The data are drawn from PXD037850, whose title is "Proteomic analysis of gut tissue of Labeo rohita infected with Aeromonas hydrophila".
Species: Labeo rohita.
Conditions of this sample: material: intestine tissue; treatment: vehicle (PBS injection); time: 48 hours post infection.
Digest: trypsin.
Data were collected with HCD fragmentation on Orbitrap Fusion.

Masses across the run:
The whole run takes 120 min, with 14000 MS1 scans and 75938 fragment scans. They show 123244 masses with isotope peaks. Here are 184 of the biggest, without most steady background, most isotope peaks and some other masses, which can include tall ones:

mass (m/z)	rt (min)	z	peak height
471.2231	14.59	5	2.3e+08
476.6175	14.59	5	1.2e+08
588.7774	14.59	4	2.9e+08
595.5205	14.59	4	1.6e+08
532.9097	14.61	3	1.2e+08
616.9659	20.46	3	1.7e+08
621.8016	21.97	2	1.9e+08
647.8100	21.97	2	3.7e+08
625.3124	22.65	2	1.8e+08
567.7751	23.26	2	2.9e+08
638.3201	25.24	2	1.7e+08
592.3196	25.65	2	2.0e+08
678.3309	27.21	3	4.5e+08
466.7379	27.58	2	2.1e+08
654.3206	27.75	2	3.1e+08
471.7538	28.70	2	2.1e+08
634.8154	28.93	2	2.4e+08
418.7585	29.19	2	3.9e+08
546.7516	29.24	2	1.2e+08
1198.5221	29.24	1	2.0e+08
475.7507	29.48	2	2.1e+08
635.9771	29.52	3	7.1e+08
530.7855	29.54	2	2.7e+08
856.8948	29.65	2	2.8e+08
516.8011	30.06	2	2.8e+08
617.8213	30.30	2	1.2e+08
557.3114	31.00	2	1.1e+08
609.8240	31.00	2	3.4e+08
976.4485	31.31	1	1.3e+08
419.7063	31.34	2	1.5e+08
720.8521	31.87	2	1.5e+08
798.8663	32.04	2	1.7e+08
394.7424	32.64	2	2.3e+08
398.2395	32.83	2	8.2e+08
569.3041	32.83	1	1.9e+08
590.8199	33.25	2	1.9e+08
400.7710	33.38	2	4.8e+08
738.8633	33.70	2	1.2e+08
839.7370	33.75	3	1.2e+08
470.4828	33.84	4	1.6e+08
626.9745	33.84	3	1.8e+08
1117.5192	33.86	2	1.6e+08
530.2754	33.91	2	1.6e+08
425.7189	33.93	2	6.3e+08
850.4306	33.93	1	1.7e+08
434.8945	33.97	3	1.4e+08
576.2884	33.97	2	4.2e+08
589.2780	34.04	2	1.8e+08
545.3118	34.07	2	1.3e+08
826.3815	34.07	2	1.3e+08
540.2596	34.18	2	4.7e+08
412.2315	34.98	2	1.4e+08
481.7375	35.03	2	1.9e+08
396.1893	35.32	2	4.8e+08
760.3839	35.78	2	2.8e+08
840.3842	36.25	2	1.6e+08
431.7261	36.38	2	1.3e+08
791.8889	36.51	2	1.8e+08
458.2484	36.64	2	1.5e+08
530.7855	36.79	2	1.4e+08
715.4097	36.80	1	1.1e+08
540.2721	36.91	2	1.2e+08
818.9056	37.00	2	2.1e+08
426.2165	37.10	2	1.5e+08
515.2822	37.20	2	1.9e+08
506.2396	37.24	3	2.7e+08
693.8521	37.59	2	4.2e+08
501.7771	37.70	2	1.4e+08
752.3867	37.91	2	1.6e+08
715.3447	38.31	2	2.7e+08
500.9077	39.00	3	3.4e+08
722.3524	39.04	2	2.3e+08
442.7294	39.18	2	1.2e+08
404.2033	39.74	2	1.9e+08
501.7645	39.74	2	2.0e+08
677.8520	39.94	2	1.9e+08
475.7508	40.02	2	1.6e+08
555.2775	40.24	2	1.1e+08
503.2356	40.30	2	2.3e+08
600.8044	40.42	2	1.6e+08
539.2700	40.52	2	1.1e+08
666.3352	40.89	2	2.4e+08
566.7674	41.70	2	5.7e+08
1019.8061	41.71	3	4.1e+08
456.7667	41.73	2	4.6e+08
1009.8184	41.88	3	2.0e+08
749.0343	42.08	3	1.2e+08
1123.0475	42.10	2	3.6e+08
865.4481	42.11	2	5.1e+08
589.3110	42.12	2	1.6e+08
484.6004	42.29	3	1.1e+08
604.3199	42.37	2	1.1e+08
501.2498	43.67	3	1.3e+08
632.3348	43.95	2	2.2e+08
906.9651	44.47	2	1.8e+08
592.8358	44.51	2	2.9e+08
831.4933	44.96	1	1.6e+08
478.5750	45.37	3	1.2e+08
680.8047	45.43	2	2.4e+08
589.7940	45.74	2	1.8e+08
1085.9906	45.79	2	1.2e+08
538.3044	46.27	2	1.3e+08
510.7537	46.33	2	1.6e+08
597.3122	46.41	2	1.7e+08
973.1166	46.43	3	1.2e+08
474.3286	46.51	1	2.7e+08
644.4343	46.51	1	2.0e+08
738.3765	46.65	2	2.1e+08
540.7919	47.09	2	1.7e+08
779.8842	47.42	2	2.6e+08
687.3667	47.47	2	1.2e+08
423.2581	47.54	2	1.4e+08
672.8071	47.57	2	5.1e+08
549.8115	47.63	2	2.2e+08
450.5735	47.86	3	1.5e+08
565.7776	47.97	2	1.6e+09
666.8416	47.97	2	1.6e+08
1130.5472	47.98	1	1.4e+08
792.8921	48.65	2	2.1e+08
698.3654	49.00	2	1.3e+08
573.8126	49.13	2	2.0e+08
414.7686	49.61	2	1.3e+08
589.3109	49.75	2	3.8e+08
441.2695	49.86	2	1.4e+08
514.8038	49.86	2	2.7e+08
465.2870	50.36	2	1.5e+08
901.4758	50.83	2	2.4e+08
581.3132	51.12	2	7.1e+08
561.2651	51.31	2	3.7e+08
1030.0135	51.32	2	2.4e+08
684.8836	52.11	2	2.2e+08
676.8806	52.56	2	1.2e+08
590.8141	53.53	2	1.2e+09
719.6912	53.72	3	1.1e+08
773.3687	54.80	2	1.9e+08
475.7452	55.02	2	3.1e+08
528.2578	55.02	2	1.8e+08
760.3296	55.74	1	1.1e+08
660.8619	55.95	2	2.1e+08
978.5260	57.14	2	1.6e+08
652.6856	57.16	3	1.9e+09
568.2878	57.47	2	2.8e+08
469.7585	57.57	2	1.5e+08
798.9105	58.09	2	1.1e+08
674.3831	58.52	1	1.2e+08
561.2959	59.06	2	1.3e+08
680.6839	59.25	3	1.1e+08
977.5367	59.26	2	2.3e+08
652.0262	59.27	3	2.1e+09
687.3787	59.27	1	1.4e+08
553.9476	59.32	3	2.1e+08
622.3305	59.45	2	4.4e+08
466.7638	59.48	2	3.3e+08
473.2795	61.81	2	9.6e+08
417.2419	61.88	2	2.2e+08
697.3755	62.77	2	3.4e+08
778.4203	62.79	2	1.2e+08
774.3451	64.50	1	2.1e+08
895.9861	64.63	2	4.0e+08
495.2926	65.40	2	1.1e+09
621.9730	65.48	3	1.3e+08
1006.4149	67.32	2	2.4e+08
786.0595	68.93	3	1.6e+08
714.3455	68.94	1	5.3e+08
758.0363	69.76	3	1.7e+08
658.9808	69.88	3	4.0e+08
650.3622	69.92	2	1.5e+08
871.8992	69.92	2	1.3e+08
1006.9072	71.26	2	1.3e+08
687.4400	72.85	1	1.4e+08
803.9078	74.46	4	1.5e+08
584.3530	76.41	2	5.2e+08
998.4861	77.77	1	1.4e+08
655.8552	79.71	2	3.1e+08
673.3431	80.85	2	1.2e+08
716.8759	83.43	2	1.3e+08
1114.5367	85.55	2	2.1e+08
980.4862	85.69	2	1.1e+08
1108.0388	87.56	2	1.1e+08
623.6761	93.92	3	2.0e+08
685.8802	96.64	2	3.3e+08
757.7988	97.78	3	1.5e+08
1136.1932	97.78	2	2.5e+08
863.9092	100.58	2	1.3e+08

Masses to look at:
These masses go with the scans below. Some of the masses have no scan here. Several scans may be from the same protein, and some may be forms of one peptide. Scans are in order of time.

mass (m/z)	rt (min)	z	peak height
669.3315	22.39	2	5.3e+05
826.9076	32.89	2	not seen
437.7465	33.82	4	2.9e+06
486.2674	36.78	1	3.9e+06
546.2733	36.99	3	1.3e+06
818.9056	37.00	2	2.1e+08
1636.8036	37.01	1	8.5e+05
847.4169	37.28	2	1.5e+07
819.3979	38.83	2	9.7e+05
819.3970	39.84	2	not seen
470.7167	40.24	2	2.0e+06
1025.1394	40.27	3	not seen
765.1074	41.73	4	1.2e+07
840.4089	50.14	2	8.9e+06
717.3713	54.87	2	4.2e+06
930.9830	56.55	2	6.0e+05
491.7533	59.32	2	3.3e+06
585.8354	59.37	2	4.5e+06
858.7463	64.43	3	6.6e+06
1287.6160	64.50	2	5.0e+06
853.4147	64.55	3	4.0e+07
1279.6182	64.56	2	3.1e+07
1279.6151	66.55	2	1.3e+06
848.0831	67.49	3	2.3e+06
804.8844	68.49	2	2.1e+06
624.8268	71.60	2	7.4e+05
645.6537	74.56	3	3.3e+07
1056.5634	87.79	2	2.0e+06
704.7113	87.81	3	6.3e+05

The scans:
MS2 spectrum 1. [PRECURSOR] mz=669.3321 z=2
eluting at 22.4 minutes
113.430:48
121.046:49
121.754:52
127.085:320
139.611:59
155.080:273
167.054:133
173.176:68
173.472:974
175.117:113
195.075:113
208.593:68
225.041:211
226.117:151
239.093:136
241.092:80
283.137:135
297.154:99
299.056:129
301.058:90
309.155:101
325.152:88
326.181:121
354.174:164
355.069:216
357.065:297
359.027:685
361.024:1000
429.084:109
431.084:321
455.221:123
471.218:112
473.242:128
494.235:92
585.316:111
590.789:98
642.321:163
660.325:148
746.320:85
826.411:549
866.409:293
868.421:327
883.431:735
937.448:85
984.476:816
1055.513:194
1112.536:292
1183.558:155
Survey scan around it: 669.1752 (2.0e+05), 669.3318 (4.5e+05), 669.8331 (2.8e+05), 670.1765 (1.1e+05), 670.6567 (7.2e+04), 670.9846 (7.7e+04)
Assignments: 175.12 y1, 642.32 y6, 826.41 y8, 883.43 y9, 984.48 y10, 1055.51 y11, 1112.54 y12, 155.08 b2, 226.12 b3, 283.14 b4, 354.17 b5, 455.22 b6, 866.41 y9-NH3, 494.24 b7-H2O, 127.09 a2, 326.18 a5, 660.33 precursor-H2O++, 297.15 PAGA internal
Leading candidate: GPAGATGPSGPQGQR
Reliability: 0.99

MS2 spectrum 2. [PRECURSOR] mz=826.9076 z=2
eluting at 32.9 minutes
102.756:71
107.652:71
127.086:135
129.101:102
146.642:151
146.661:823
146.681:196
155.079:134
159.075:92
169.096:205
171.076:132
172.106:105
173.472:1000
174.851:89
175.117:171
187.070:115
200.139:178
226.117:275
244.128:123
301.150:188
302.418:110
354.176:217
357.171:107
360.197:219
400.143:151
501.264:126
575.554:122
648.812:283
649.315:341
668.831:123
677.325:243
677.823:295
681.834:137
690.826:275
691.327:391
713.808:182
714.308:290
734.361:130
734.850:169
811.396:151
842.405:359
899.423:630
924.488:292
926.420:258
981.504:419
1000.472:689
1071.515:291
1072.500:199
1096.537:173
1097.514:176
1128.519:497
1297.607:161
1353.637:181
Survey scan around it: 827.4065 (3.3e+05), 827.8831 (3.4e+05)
Assignments: 175.12 y1, 360.20 y3, 842.41 y8, 899.42 y9, 1000.47 y10, 1071.52 y11, 1128.52 y12, 648.81 y14++, 1353.64 y15, 677.33 y15++, 187.07 b2, 357.17 b4, 811.40 b10, 159.08 a2, 226.12 GPA internal, 301.15 AGAT internal, 649.32 y14++ isotope, 677.82 y15++ isotope
Leading candidate: GEIGPAGATGPSGP[Oxidation]QGQR
Reliability: 0.35
Also possible: GEIGPAGATGP[Oxidation]SGPQGQR - 0.35
The site of the modification is ambiguous.

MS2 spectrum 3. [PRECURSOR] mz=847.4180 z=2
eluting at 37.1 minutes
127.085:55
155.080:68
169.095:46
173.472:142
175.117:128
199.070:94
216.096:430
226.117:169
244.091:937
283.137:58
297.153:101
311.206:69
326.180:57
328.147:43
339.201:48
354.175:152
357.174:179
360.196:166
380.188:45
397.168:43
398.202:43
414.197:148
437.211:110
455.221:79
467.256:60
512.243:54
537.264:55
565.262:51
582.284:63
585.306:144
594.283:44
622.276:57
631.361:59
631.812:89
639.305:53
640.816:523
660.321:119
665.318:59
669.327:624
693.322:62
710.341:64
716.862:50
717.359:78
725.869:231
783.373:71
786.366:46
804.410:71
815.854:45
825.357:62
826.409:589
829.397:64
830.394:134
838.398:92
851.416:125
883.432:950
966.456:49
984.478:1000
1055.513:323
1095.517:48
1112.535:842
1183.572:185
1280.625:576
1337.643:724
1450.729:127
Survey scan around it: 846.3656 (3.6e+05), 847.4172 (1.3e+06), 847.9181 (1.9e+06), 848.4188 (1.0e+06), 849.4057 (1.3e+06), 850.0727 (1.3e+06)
Assignments: 175.12 y1, 360.20 y3, 585.31 y5, 826.41 y8, 883.43 y9, 984.48 y10, 1055.51 y11, 1112.54 y12, 1183.57 y13, 1280.63 y14, 640.82 y14++, 1337.64 y15, 669.33 y15++, 1450.73 y16, 725.87 y16++, 244.09 b2, 357.17 b3, 414.20 b4, 582.28 b6, 639.31 b7, 710.34 b8, 1095.52 y12-NH3, 631.81 y14-H2O++, 660.32 y15-H2O++, 716.86 y16-H2O++, 717.36 y16-NH3++, 216.10 a2, 838.40 precursor-H2O++, 127.09 GP-CO internal, 155.08 GP internal, 169.10 PA internal, 226.12 PQ internal, 283.14 GPQ internal, 297.15 PAGA internal, 339.20 IGPA internal, 398.20 PAGAT internal, 455.22 PAGATG internal
Leading candidate: GE[Carbamidomethyl]IGPAGATGPSGPQGQR
Reliability: 0.30
Also possible: [Carbamidomethyl]-GEIGPAGATGPSGPQGQR - 0.30
The site of the modification is ambiguous.

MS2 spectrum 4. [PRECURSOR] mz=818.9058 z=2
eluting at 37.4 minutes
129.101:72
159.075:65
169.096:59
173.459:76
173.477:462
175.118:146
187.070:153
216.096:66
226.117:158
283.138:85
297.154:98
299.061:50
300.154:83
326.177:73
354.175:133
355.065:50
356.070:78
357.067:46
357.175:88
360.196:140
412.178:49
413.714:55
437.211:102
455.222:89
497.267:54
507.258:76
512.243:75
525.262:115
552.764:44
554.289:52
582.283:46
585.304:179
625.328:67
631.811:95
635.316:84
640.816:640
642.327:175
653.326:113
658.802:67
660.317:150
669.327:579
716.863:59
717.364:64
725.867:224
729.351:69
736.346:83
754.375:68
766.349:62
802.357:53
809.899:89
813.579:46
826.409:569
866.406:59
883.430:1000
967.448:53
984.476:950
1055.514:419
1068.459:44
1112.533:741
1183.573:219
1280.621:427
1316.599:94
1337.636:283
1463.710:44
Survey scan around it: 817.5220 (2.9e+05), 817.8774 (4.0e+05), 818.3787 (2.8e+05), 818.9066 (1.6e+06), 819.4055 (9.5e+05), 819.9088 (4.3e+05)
Relative to scan 1, this peptide measures about 299.15 Da heavier. Shared peaks include scan 1's y1, y6, y8, y9, y10, y11 and y12. Moved by the same mass: that scan's b3 to 525.26 (b6 here), b4 to 582.28 (b7 here), b5 to 653.33 (b8 here).
Assignments: 175.12 y1, 360.20 y3, 585.30 y5, 642.33 y6, 729.35 y7, 826.41 y8, 883.43 y9, 984.48 y10, 1055.51 y11, 1112.53 y12, 1183.57 y13, 1280.62 y14, 640.82 y14++, 1337.64 y15, 669.33 y15++, 725.87 y16++, 187.07 b2, 300.15 b3, 357.18 b4, 525.26 b6, 582.28 b7, 653.33 b8, 866.41 y9-NH3, 967.45 y10-NH3, 631.81 y14-H2O++, 660.32 y15-H2O++, 716.86 y16-H2O++, 635.32 b8-H2O, 1316.60 b16-H2O, 159.08 a2, 497.27 a6, 554.29 a7, 625.33 a8, 809.90 precursor-H2O++, 169.10 PA internal, 226.12 PQ internal, 283.14 GPQ internal, 297.15 PAGA internal, 455.22 PAGATG internal, 717.36 y16-H2O++ isotope
Leading candidate: GEIGPAGATGPSGPQGQR
Reliability: 0.99

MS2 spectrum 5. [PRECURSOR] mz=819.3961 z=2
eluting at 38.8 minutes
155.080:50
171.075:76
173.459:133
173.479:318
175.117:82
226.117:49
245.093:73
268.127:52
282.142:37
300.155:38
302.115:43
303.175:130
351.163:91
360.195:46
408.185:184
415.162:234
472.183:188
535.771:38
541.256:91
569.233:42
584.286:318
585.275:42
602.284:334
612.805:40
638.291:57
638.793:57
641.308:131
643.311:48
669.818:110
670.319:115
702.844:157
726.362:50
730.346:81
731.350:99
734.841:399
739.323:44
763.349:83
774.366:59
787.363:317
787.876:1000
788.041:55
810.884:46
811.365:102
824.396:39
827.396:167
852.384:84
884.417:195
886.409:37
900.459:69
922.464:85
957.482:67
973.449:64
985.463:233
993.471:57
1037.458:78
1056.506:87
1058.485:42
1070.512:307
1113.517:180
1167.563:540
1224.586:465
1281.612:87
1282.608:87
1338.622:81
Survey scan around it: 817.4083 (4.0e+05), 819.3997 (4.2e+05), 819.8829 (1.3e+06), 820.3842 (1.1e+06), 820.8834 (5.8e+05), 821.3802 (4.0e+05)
Compared with scan 4, this peptide measures about 0.98 Da heavier. Shared peaks include scan 4's b3, y1 and y3. Shifted by that mass: that scan's y6 to 643.31, y7 to 730.35, y8 to 827.40, y9 to 884.42, y10 to 985.46.
Assignments: 175.12 y1, 303.18 y2, 360.20 y3, 643.31 y6, 730.35 y7, 827.40 y8, 884.42 y9, 985.46 y10, 1056.51 y11, 1113.52 y12, 1281.61 y14, 641.31 y14++, 1338.62 y15, 669.82 y15++, 726.36 y16++, 300.16 b3, 282.14 b3-H2O, 810.88 precursor-NH3++, 226.12 GPA internal, 670.32 y15++ isotope, 1282.61 y14 isotope
Leading candidate: GEIGPAGATGPSGPQ[Deamidated]GQR
Reliability: 0.90

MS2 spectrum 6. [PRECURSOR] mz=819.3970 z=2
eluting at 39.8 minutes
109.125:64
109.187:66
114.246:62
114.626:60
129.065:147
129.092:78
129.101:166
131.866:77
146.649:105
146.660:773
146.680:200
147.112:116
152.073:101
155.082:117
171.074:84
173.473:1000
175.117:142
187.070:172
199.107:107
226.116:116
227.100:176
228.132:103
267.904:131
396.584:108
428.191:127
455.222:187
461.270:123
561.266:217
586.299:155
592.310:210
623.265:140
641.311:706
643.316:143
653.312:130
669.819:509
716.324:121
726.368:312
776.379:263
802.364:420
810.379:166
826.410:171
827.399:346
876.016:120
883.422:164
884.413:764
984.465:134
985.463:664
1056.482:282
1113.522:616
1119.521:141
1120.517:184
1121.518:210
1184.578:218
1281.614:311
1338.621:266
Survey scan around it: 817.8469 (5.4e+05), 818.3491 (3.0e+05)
The same precursor as scan 5. A modification may sit on another residue here, which would move the fragments between the two sites. Shared peaks include that scan's y9, y10, y12, y14, y14++, y15, y15++ and y16++.
Assignments: 175.12 y1, 586.30 y5, 643.32 y6, 827.40 y8, 884.41 y9, 985.46 y10, 1113.52 y12, 1184.58 y13, 1281.61 y14, 641.31 y14++, 1338.62 y15, 669.82 y15++, 726.37 y16++, 187.07 b2, 810.38 precursor-H2O++, 129.07 AG internal, 155.08 GP internal, 226.12 PQ internal, 455.22 PAGATG internal
Leading candidate: GEIGPAGATGPSGPQGQ[Deamidated]R
Reliability: 0.55
Also possible: GEIGPAGATGPSGPQ[Deamidated]GQR - 0.40
The site of the modification is ambiguous.

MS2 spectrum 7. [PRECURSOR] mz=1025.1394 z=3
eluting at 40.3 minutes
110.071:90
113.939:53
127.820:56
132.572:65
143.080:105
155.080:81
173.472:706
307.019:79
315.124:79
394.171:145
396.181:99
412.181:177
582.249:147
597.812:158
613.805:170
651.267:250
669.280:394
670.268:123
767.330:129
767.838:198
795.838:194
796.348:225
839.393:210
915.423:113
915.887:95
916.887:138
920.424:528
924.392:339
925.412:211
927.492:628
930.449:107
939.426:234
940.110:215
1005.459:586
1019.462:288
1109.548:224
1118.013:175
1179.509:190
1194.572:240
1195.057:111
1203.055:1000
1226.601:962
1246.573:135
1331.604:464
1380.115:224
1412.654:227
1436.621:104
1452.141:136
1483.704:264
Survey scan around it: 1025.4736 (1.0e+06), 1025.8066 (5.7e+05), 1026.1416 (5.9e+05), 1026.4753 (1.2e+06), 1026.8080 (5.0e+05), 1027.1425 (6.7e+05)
Assignments: 927.49 y10, 1226.60 y13, 613.81 y13++, 1412.65 y15, 1483.70 y16, 839.39 y18++, 1005.46 y21++, 1118.01 y23++, 1203.06 y25++, 1246.57 y26++, 1331.60 y28++, 1380.12 y29++, 939.43 y30+++, 1452.14 y31++, 315.12 b4, 412.18 b5, 582.25 b7, 669.28 b8, 795.84 b17++, 924.39 b20++, 394.17 b5-H2O, 651.27 b8-H2O, 1436.62 b16-NH3, 915.89 b20-NH3++, 143.08 a2, 1019.46 precursor-NH3+++, 155.08 GP internal, 110.07 imm H
Leading candidate: GP[Oxidation]SGPP[Oxidation]GSP[Oxidation]GPQGFQGHAGEP[Oxidation]GEP[Oxidation]GQAGAVGVR
Reliability: 0.25
Also possible: GPSGP[Oxidation]P[Oxidation]GSP[Oxidation]GPQGFQGHAGEP[Oxidation]GEP[Oxidation]GQAGAVGVR - 0.10
The site of the modification is ambiguous.

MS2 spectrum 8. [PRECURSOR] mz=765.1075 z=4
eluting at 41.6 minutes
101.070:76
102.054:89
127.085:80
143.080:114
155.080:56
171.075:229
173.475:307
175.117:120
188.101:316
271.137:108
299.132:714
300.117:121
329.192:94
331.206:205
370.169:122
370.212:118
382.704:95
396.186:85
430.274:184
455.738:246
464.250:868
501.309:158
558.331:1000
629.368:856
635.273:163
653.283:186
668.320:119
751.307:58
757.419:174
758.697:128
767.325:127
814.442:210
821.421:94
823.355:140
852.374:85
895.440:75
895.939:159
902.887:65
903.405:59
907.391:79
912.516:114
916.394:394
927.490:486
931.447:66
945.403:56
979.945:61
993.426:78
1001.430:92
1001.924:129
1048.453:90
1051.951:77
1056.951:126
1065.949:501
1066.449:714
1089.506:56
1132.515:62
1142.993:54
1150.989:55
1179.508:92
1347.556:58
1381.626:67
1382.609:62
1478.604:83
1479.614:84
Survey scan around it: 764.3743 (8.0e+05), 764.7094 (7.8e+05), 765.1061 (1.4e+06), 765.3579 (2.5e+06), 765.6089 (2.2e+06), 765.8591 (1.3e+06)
Assignments: 175.12 y1, 331.21 y3, 430.27 y4, 501.31 y5, 558.33 y6, 629.37 y7, 757.42 y8, 814.44 y9, 927.49 y10, 464.25 y10++, 155.08 b2, 299.13 b4, 396.19 b5, 653.28 b8, 823.36 b10, 1048.45 b12, 916.39 b20++, 1001.43 b22++, 1065.95 b23++, 1150.99 b25++, 455.74 y10-NH3++, 635.27 b8-H2O, 907.39 b20-H2O++, 1056.95 b23-H2O++, 127.09 a2, 271.14 a4, 143.08 P[Oxidation]G-CO internal, 171.08 P[Oxidation]G internal, 300.12 GEP[Oxidation] internal, 370.17 P[Oxidation]GQA internal, 101.07 imm Q, 102.05 imm E, 1001.92 b22++ isotope, 1066.45 b23++ isotope
Leading candidate: GPSGPP[Oxidation]GSP[Oxidation]GPQGFQGHAGEP[Oxidation]GEP[Oxidation]GQAGAVGVR
Reliability: 0.65

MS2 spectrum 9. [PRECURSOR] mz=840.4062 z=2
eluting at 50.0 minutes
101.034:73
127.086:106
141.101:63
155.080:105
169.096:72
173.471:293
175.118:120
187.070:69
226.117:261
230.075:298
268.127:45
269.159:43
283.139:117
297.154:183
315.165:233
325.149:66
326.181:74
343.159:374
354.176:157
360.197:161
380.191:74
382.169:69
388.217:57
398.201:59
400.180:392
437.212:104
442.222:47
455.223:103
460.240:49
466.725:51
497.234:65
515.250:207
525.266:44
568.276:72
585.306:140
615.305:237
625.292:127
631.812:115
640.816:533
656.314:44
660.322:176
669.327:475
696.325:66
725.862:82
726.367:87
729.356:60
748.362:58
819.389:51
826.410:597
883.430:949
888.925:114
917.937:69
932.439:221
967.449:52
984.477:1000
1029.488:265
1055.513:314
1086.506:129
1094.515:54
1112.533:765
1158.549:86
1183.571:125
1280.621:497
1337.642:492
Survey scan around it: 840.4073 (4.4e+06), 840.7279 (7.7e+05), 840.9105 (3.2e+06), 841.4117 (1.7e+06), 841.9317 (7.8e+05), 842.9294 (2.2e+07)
Against scan 4, the neutral mass is about 43.00 Da heavier. Shared peaks include that scan's y11, y12, y13, y14, y14++, y15, y15++ and y16++. Moved by the same mass: scan 4's b2 to 230.08, b3 to 343.16, b4 to 400.18, b7 to 625.29, b8 to 696.33.
Assignments: 175.12 y1, 360.20 y3, 585.31 y5, 729.36 y7, 826.41 y8, 883.43 y9, 442.22 y9++, 984.48 y10, 1055.51 y11, 1112.53 y12, 1183.57 y13, 1280.62 y14, 640.82 y14++, 1337.64 y15, 669.33 y15++, 725.86 y16++, 101.03 b1, 230.08 b2, 343.16 b3, 400.18 b4, 497.23 b5, 625.29 b7, 696.33 b8, 967.45 y10-NH3, 1094.52 y12-H2O, 631.81 y14-H2O++, 660.32 y15-H2O++, 325.15 b3-H2O, 382.17 b4-H2O, 315.17 a3, 127.09 GP-CO internal, 141.10 PA-CO internal, 155.08 GP internal, 169.10 PA internal, 226.12 PQ internal, 283.14 GPQ internal, 297.15 PAGA internal, 398.20 PAGAT internal, 455.22 PAGATG internal, 726.37 y16++ isotope
Leading candidate: [Carbamyl]-GEIGPAGATGPSGPQGQR
Reliability: 0.85

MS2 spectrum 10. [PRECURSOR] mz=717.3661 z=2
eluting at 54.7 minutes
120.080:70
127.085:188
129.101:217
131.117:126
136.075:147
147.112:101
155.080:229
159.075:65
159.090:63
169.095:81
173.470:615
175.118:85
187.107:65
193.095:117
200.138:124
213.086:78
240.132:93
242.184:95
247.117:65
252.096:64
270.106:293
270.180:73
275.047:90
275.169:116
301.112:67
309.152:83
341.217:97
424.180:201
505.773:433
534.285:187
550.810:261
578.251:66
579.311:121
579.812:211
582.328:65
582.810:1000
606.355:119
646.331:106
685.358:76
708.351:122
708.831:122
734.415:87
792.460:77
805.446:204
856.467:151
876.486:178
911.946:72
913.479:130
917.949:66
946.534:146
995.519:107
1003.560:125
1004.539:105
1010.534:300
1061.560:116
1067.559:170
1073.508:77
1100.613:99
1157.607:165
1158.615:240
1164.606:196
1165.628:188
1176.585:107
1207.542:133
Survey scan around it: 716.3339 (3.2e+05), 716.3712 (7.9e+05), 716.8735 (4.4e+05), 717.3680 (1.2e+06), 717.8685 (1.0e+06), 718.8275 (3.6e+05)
Assignments: 175.12 y1, 646.33 y6, 856.47 y8, 913.48 y9, 1010.53 y10, 505.77 y10++, 1067.56 y11, 534.29 y11++, 1164.61 y12, 582.81 y12++, 155.08 b2, 270.11 b3, 424.18 b5, 578.25 b7, 582.33 y6-CH4SO, 946.53 y10-CH4SO, 1003.56 y11-CH4SO, 1100.61 y12-CH4SO, 550.81 y12-CH4SO++, 252.10 b3-H2O, 127.09 a2, 685.36 precursor-CH4SO++, 708.35 precursor-H2O++, 309.15 PGPG internal
Leading candidate: GPDPGPGPIGLM[Oxidation]GPR
Reliability: 0.99

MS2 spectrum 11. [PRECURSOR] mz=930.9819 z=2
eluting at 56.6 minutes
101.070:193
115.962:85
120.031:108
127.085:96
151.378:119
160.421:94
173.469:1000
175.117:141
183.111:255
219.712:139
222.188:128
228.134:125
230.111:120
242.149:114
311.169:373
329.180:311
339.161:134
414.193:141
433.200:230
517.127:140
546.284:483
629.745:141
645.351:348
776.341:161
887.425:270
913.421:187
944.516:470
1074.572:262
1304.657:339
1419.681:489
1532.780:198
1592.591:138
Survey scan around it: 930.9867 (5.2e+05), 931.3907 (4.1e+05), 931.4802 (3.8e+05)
Assignments: 433.20 y4, 546.28 y5, 645.35 y6, 1074.57 y10, 1304.66 y12, 1419.68 y13, 1532.78 y14, 329.18 b3, 183.11 b2-H2O, 311.17 b3-H2O, 230.11 TQ internal, 242.15 QI internal, 101.07 imm Q
Leading candidate: VTQIDTETQTVVLDNGK
Reliability: 0.90

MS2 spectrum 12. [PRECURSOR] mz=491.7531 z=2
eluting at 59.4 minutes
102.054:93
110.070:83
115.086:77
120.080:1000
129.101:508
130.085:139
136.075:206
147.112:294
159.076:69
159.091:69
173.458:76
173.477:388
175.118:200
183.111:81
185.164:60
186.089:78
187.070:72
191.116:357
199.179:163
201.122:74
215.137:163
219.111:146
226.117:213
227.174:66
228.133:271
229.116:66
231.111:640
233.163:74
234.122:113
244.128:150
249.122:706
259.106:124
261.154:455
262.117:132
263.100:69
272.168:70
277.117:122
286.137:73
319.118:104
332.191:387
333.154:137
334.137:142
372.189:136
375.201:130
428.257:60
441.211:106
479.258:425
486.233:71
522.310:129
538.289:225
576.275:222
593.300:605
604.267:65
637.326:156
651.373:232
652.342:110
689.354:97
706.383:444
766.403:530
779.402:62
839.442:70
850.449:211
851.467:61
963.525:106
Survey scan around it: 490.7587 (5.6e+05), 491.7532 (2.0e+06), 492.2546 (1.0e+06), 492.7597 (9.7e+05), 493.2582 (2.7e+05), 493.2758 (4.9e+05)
Assignments: 147.11 y1, 261.15 y2, 332.19 y3, 479.26 y4, 593.30 y5, 706.38 y6, 277.12 b2, 129.10 y1-H2O, 130.09 y1-NH3, 244.13 y2-NH3, 576.28 y5-NH3, 689.35 y6-NH3, 259.11 b2-H2O, 372.19 b3-H2O, 486.23 b4-H2O, 102.05 a1, 249.12 a2, 191.12 FA-CO internal, 219.11 FA internal, 228.13 LN internal, 234.12 NF-CO internal, 262.12 NF internal, 333.15 NFA internal, 375.20 FLN internal, 120.08 imm F
Leading candidate: EFLNFANK
Reliability: 0.99

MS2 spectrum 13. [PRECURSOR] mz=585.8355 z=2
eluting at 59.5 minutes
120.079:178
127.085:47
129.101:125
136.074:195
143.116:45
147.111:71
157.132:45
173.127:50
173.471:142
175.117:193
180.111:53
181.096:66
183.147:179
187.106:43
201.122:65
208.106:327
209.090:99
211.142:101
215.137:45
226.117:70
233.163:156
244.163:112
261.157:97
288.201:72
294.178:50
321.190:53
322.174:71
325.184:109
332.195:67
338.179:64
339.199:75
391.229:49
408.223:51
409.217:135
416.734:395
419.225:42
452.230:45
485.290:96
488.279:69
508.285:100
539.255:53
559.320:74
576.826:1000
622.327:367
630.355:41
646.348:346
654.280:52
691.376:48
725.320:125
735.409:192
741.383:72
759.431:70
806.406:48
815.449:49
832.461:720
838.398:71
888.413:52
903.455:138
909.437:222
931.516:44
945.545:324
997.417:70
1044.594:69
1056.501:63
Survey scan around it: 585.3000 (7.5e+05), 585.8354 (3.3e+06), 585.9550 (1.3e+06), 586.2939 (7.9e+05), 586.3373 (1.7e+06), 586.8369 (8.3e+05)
Assignments: 175.12 y1, 338.18 y2, 409.22 y3, 508.29 y4, 622.33 y5, 735.41 y6, 832.46 y7, 416.73 y7++, 945.55 y8, 226.12 b2, 339.20 b3, 408.22 y7-NH3++, 208.11 b2-H2O, 209.09 b2-NH3, 321.19 b3-H2O, 322.17 b3-NH3, 419.23 b4-NH3, 646.35 b6-NH3, 576.83 precursor-H2O++, 183.15 PL-CO internal, 211.14 PL internal, 325.18 PLN internal, 136.07 imm Y
Leading candidate: QPLPLNVAYR
Reliability: 0.99

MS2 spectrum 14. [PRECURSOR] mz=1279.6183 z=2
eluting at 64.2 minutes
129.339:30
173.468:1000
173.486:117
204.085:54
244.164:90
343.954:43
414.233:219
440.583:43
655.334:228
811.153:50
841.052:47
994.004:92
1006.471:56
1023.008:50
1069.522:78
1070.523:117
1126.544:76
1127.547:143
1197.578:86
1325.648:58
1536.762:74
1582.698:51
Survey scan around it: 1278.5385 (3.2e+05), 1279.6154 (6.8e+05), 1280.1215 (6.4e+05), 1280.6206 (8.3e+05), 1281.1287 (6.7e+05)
Assignments: 244.16 y2, 414.23 y4, 655.33 y7, 1069.52 y11, 1126.54 y12, 1197.58 y13, 1325.65 y15
Leading candidate: GADGNTGPAGPAGPLGAAGPP[Oxidation]GFP[Oxidation]GAP[Oxidation]GPK
Reliability: 0.35

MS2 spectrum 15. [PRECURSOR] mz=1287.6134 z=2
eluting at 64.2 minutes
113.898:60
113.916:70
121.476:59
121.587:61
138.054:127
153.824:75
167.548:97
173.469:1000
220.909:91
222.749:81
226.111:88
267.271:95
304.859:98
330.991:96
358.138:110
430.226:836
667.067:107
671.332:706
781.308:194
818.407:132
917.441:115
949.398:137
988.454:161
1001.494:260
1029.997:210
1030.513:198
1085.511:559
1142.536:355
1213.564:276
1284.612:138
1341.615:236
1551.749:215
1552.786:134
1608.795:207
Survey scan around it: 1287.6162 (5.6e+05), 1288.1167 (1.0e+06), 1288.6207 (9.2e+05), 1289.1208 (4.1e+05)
Assignments: 430.23 y4, 671.33 y7, 818.41 y8, 988.45 y10, 1085.51 y11, 1142.54 y12, 1213.56 y13, 1284.61 y14, 1341.62 y15, 1551.75 y17, 1608.80 y18, 917.44 y21++, 1001.49 y23++, 1030.00 y24++, 781.31 b10-NH3, 949.40 b12-NH3
Leading candidate: GADGNTGPAGPAGPLGAAGPP[Oxidation]GFP[Oxidation]GAP[Oxidation]GP[Oxidation]K
Reliability: 0.40

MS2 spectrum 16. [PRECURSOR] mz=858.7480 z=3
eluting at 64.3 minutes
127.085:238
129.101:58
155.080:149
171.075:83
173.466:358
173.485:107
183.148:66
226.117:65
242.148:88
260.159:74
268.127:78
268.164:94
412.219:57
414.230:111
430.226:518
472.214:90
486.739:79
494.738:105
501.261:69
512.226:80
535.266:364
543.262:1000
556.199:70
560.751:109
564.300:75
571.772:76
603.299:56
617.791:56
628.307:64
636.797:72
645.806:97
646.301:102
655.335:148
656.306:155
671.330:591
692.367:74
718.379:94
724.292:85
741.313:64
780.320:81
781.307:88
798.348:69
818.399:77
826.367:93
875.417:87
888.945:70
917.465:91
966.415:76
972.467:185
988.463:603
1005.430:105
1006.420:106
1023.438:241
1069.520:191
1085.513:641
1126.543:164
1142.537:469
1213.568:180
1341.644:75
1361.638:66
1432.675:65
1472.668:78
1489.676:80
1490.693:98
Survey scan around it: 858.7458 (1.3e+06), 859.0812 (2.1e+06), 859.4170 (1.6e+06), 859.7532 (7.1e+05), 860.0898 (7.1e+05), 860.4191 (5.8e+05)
Assignments: 260.16 y2, 430.23 y4, 501.26 y5, 671.33 y7, 818.40 y8, 875.42 y9, 988.46 y10, 494.74 y10++, 1085.51 y11, 543.26 y11++, 1142.54 y12, 571.77 y12++, 1213.57 y13, 1341.64 y15, 888.95 y20++, 917.47 y21++, 741.31 b9, 966.42 b12, 1023.44 b13, 1361.64 b17, 1432.68 b18, 1489.68 b19, 129.10 y1-H2O, 242.15 y2-H2O, 412.22 y4-H2O, 556.20 b7-NH3, 724.29 b9-NH3, 780.32 b10-H2O, 781.31 b10-NH3, 1005.43 b13-H2O, 1006.42 b13-NH3, 1472.67 b19-NH3, 127.09 GP-CO internal, 155.08 GP internal, 171.08 P[Oxidation]G internal, 226.12 GPA internal, 268.13 GPP[Oxidation] internal, 268.16 GPL internal
Leading candidate: GADGNTGPAGPAGPLGAAGPP[Oxidation]GFP[Oxidation]GAP[Oxidation]GP[Oxidation]K
Reliability: 0.70
Also possible: GADGNTGPAGPAGPLGAAGP[Oxidation]PGFP[Oxidation]GAP[Oxidation]GP[Oxidation]K - 0.05
The site of the modification is ambiguous.

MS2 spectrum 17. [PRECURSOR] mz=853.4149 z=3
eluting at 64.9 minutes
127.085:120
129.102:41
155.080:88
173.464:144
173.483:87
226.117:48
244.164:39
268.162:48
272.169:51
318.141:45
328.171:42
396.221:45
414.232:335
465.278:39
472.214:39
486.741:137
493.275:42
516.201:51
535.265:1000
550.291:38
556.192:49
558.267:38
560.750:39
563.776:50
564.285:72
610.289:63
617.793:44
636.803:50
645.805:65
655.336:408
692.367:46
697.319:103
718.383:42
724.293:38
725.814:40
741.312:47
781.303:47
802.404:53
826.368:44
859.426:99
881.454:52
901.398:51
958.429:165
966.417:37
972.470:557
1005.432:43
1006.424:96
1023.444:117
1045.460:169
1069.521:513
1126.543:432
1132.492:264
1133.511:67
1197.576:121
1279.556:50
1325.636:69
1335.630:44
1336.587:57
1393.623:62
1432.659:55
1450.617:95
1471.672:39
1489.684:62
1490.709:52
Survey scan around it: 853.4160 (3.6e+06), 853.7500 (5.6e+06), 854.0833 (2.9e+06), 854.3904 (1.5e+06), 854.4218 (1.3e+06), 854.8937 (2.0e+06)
Assignments: 244.16 y2, 414.23 y4, 655.34 y7, 328.17 y7++, 802.40 y8, 859.43 y9, 972.47 y10, 486.74 y10++, 1069.52 y11, 535.27 y11++, 1126.54 y12, 563.78 y12++, 1197.58 y13, 1325.64 y15, 516.20 b6, 741.31 b9, 966.42 b12, 1023.44 b13, 1432.66 b18, 1489.68 b19, 129.10 y1-H2O, 396.22 y4-H2O, 556.19 b7-NH3, 781.30 b10-NH3, 1005.43 b13-H2O, 1006.42 b13-NH3, 1471.67 b19-H2O, 127.09 GP-CO internal, 155.08 GP internal, 226.12 GPA internal, 268.16 GPL internal, 318.14 P[Oxidation]GF internal, 493.28 PAGPLG internal
Leading candidate: GADGNTGPAGPAGPLGAAGPP[Oxidation]GFP[Oxidation]GAP[Oxidation]GPK
Reliability: 0.40

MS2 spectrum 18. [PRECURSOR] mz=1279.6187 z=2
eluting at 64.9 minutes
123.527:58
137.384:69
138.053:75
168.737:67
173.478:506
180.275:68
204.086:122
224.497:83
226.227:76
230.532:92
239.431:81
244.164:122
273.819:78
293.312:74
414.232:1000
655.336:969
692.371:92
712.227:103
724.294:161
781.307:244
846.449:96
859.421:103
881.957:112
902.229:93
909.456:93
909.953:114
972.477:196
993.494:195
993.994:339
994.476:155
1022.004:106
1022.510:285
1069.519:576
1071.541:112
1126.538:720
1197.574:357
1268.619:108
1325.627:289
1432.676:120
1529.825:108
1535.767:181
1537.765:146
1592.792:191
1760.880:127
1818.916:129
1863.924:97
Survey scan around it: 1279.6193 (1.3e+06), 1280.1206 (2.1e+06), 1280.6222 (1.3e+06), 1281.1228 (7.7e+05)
Assignments: 244.16 y2, 414.23 y4, 655.34 y7, 859.42 y9, 972.48 y10, 1069.52 y11, 1126.54 y12, 1197.57 y13, 1268.62 y14, 1325.63 y15, 1535.77 y17, 1592.79 y18, 1760.88 y20, 909.46 y21++, 993.49 y23++, 1022.00 y24++, 1432.68 b18, 724.29 b9-NH3, 781.31 b10-NH3, 909.95 y21++ isotope, 993.99 y23++ isotope
Leading candidate: GADGNTGPAGPAGPLGAAGPP[Oxidation]GFP[Oxidation]GAP[Oxidation]GPK
Reliability: 0.75

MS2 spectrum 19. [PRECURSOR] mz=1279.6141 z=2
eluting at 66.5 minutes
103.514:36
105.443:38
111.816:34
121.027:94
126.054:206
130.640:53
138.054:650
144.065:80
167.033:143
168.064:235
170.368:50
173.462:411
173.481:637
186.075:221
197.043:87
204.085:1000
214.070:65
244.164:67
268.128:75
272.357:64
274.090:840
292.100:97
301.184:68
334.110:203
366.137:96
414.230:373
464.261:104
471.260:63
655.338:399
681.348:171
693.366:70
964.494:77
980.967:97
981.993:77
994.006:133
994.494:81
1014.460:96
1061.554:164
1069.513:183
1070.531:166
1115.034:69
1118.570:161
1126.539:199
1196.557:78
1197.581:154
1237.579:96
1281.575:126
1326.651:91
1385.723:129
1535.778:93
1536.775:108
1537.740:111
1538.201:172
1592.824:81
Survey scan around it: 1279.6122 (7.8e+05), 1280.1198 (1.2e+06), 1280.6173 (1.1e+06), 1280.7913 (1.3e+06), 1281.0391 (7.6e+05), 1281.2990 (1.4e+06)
Assignments: 244.16 y2, 301.18 y3, 414.23 y4, 655.34 y7, 1069.51 y11, 1126.54 y12, 1197.58 y13, 1535.78 y17, 1592.82 y18, 1536.78 y17 isotope
Leading candidate: GADGNTGPAGPAGPLGAAGPP[Oxidation]GFP[Oxidation]GAP[Oxidation]GPK
Reliability: 0.35

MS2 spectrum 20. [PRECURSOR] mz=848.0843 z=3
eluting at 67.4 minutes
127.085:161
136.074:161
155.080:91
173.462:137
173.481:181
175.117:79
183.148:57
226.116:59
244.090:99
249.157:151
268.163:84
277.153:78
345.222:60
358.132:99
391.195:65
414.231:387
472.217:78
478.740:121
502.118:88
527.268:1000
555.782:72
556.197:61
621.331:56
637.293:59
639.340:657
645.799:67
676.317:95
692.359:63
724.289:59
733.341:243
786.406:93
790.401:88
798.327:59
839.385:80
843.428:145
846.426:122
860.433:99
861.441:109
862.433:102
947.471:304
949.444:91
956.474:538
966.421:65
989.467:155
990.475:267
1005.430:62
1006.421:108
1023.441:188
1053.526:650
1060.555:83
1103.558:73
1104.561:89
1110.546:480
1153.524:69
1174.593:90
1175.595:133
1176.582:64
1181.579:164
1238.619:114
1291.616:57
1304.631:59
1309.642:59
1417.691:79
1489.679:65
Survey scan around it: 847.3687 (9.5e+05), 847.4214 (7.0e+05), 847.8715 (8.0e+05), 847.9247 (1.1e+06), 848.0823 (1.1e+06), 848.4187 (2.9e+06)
Assignments: 414.23 y4, 639.34 y7, 786.41 y8, 843.43 y9, 956.47 y10, 478.74 y10++, 1053.53 y11, 527.27 y11++, 1110.55 y12, 555.78 y12++, 1181.58 y13, 1309.64 y15, 244.09 b3, 798.33 b10, 966.42 b12, 1023.44 b13, 1489.68 b19, 556.20 b7-NH3, 724.29 b9-NH3, 1005.43 b13-H2O, 1006.42 b13-NH3, 127.09 GP-CO internal, 155.08 GP internal, 226.12 GPA internal, 268.16 GPL internal, 358.13 ADGN internal, 472.22 P[Oxidation]GFPG internal
Leading candidate: GADGNTGPAGPAGPLGAAGPP[Oxidation]GFPGAP[Oxidation]GPK
Reliability: 0.35

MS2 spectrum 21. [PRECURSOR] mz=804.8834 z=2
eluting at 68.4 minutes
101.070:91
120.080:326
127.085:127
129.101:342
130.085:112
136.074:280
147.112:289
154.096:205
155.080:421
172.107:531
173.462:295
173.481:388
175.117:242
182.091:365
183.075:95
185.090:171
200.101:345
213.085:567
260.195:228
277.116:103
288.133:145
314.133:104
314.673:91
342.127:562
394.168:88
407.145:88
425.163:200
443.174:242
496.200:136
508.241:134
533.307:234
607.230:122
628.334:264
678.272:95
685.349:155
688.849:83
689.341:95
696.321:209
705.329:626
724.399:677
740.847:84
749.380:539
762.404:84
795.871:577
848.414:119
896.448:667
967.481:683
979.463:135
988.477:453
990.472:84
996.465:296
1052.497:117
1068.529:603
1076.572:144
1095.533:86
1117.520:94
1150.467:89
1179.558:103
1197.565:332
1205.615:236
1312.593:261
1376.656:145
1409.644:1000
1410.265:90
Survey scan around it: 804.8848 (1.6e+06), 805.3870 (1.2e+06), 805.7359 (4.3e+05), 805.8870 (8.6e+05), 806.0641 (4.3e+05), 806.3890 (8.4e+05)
Assignments: 147.11 y1, 260.20 y2, 533.31 y4, 749.38 y6, 896.45 y7, 967.48 y8, 1068.53 y9, 1197.57 y10, 1312.59 y11, 1409.64 y12, 705.33 y12++, 740.85 y13++, 200.10 b2, 129.10 y1-H2O, 130.09 y1-NH3, 1179.56 y10-H2O, 696.32 y12-H2O++, 182.09 b2-H2O, 183.08 b2-NH3, 394.17 b4-H2O, 101.07 a1, 172.11 a2, 795.87 precursor-H2O++, 185.09 PD-CO internal, 213.09 PD internal, 342.13 PDE internal, 443.17 PDET internal, 120.08 imm F
Leading candidate: QAPDETAFSEC[Carbamidomethyl]LLK
Reliability: 0.99

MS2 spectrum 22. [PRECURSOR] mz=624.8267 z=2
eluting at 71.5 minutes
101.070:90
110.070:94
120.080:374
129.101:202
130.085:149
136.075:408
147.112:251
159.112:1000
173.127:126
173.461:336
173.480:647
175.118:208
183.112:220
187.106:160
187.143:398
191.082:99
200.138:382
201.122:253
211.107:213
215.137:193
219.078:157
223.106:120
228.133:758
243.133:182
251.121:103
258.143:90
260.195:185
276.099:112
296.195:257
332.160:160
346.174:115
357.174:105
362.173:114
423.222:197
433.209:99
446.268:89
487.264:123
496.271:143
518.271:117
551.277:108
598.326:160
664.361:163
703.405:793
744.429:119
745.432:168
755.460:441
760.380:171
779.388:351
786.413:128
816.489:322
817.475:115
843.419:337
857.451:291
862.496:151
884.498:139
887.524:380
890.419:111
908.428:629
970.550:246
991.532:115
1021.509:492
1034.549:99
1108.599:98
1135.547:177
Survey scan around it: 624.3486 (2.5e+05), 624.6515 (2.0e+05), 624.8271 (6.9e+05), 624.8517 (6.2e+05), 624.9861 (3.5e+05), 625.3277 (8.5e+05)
Assignments: 147.11 y1, 423.22 y3, 551.28 y4, 664.36 y5, 779.39 y6, 908.43 y7, 1021.51 y8, 1135.55 y9, 228.13 b2, 129.10 y1-H2O, 130.09 y1-NH3, 258.14 y2-H2O, 890.42 y7-H2O, 211.11 b2-NH3, 200.14 a2, 357.17 NIE internal, 101.07 imm Q, 120.08 imm F
Leading candidate: LNIEDLQFEK
Reliability: 0.99

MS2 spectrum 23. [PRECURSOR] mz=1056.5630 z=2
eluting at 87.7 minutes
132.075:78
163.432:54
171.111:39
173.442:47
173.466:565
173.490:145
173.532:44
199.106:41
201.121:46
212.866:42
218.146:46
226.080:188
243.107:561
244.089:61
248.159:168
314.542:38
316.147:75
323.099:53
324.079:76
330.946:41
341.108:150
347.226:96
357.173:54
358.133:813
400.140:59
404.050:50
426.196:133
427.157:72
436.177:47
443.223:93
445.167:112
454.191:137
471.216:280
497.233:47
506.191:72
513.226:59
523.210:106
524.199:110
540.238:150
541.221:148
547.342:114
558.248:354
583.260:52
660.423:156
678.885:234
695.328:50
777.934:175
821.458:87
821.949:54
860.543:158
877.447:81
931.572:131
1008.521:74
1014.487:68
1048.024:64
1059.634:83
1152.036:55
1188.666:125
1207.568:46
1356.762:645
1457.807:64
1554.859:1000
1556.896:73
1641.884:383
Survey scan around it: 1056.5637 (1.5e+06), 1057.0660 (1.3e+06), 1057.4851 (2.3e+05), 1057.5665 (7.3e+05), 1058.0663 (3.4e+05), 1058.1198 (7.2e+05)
Assignments: 248.16 y2, 347.23 y3, 547.34 y5, 660.42 y6, 860.54 y8, 931.57 y9, 1059.63 y10, 1188.67 y11, 1356.76 y13, 678.89 y13++, 1457.81 y14, 1554.86 y15, 777.93 y15++, 1641.88 y16, 243.11 b2, 358.13 b3, 471.22 b4, 558.25 b5, 226.08 b2-NH3, 341.11 b3-NH3, 454.19 b4-NH3, 540.24 b5-H2O, 541.22 b5-NH3, 443.22 a4, 171.11 PT-CO internal, 199.11 PT internal, 201.12 LS internal, 244.09 QD internal, 316.15 DLS internal, 357.17 QDL internal, 426.20 PAEQ internal, 497.23 PAEQA internal
Leading candidate: NQDLSPTPAEQASILSLVTK
Reliability: 0.99

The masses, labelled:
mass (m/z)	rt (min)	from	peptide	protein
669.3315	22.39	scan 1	GPAGATGPSGPQGQR	Collagen alpha-2(I) chain (A0ABQ8LQA5)
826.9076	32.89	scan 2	GEIGPAGATGPSGP[Oxidation]QGQR (only a guess)	Collagen alpha-2(I) chain (A0ABQ8LQA5), if the peptide is right
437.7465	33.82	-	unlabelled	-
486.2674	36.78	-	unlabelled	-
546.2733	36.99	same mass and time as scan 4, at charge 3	GEIGPAGATGPSGPQGQR	Collagen alpha-2(I) chain (A0ABQ8LQA5)
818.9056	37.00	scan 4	GEIGPAGATGPSGPQGQR	Collagen alpha-2(I) chain (A0ABQ8LQA5)
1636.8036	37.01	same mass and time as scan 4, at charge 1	GEIGPAGATGPSGPQGQR	Collagen alpha-2(I) chain (A0ABQ8LQA5)
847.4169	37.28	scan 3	GE[Carbamidomethyl]IGPAGATGPSGPQGQR (only a guess)	Collagen alpha-2(I) chain (A0ABQ8LQA5), if the peptide is right
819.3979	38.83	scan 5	GEIGPAGATGPSGPQ[Deamidated]GQR	Collagen alpha-2(I) chain (A0ABQ8LQA5)
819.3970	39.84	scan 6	GEIGPAGATGPSGPQGQ[Deamidated]R (site uncertain)	Collagen alpha-2(I) chain (A0ABQ8LQA5)
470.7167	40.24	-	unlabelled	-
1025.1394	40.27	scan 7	GP[Oxidation]SGPP[Oxidation]GSP[Oxidation]GPQGFQGHAGEP[Oxidation]GEP[Oxidation]GQAGAVGVR (only a guess)	Collagen alpha-2(I) chain (A0ABQ8LQA5), if the peptide is right
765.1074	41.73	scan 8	GPSGPP[Oxidation]GSP[Oxidation]GPQGFQGHAGEP[Oxidation]GEP[Oxidation]GQAGAVGVR (uncertain)	Collagen alpha-2(I) chain (A0ABQ8LQA5), if the peptide is right
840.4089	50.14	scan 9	[Carbamyl]-GEIGPAGATGPSGPQGQR	Collagen alpha-2(I) chain (A0ABQ8LQA5)
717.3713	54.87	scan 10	GPDPGPGPIGLM[Oxidation]GPR	Collagen alpha-2(I) chain (A0ABQ8LQA5)
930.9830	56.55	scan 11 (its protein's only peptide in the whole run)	VTQIDTETQTVVLDNGK	Ferroptosis suppressor protein 1 (A0ABQ8M623) (rests on one peptide)
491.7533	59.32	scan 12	EFLNFANK	Aspartyl aminopeptidase (A0A498NNV5)
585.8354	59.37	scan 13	QPLPLNVAYR	Interleukin enhancer-binding factor 2 (A0A498NBZ6)
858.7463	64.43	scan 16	GADGNTGPAGPAGPLGAAGPP[Oxidation]GFP[Oxidation]GAP[Oxidation]GP[Oxidation]K (uncertain)	Collagen alpha-2(I) chain (A0ABQ8LQA5), if the peptide is right
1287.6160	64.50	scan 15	GADGNTGPAGPAGPLGAAGPP[Oxidation]GFP[Oxidation]GAP[Oxidation]GP[Oxidation]K (only a guess)	Collagen alpha-2(I) chain (A0ABQ8LQA5), if the peptide is right
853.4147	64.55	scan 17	GADGNTGPAGPAGPLGAAGPP[Oxidation]GFP[Oxidation]GAP[Oxidation]GPK (only a guess)	Collagen alpha-2(I) chain (A0ABQ8LQA5), if the peptide is right
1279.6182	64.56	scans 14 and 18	GADGNTGPAGPAGPLGAAGPP[Oxidation]GFP[Oxidation]GAP[Oxidation]GPK (uncertain)	Collagen alpha-2(I) chain (A0ABQ8LQA5), if the peptide is right
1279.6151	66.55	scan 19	GADGNTGPAGPAGPLGAAGPP[Oxidation]GFP[Oxidation]GAP[Oxidation]GPK (only a guess)	Collagen alpha-2(I) chain (A0ABQ8LQA5), if the peptide is right
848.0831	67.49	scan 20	GADGNTGPAGPAGPLGAAGPP[Oxidation]GFPGAP[Oxidation]GPK (only a guess)	Collagen alpha-2(I) chain (A0ABQ8LQA5), if the peptide is right
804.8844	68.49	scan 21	QAPDETAFSEC[Carbamidomethyl]LLK	Interleukin enhancer-binding factor 2 (A0A498NBZ6)
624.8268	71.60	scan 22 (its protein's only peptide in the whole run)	LNIEDLQFEK	Dehydrogenase/reductase SDR family member 12 (A0ABQ8MFK9) (rests on one peptide)
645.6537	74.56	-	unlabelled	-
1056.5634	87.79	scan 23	NQDLSPTPAEQASILSLVTK	Interleukin enhancer-binding factor 2 (A0A498NBZ6)
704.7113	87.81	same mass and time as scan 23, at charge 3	NQDLSPTPAEQASILSLVTK	Interleukin enhancer-binding factor 2 (A0A498NBZ6)

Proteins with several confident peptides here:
- Scans 1, 4, 5, 6, 9 and 10: 3 peptides of Collagen alpha-2(I) chain (H4Q32_006144, A0ABQ8LQA5). These scans cover residues 80-94 and 260-277 of its 1357 residues. Scans 2, 3, 7, 8, 14, 15, 16, 17, 18, 19 and 20 may belong here too.
- Scans 13, 21 and 23: 3 peptides of Interleukin enhancer-binding factor 2 (ROHU_020926, A0A498NBZ6). These scans cover residues 26-39, 41-60 and 240-249 of its 367 residues.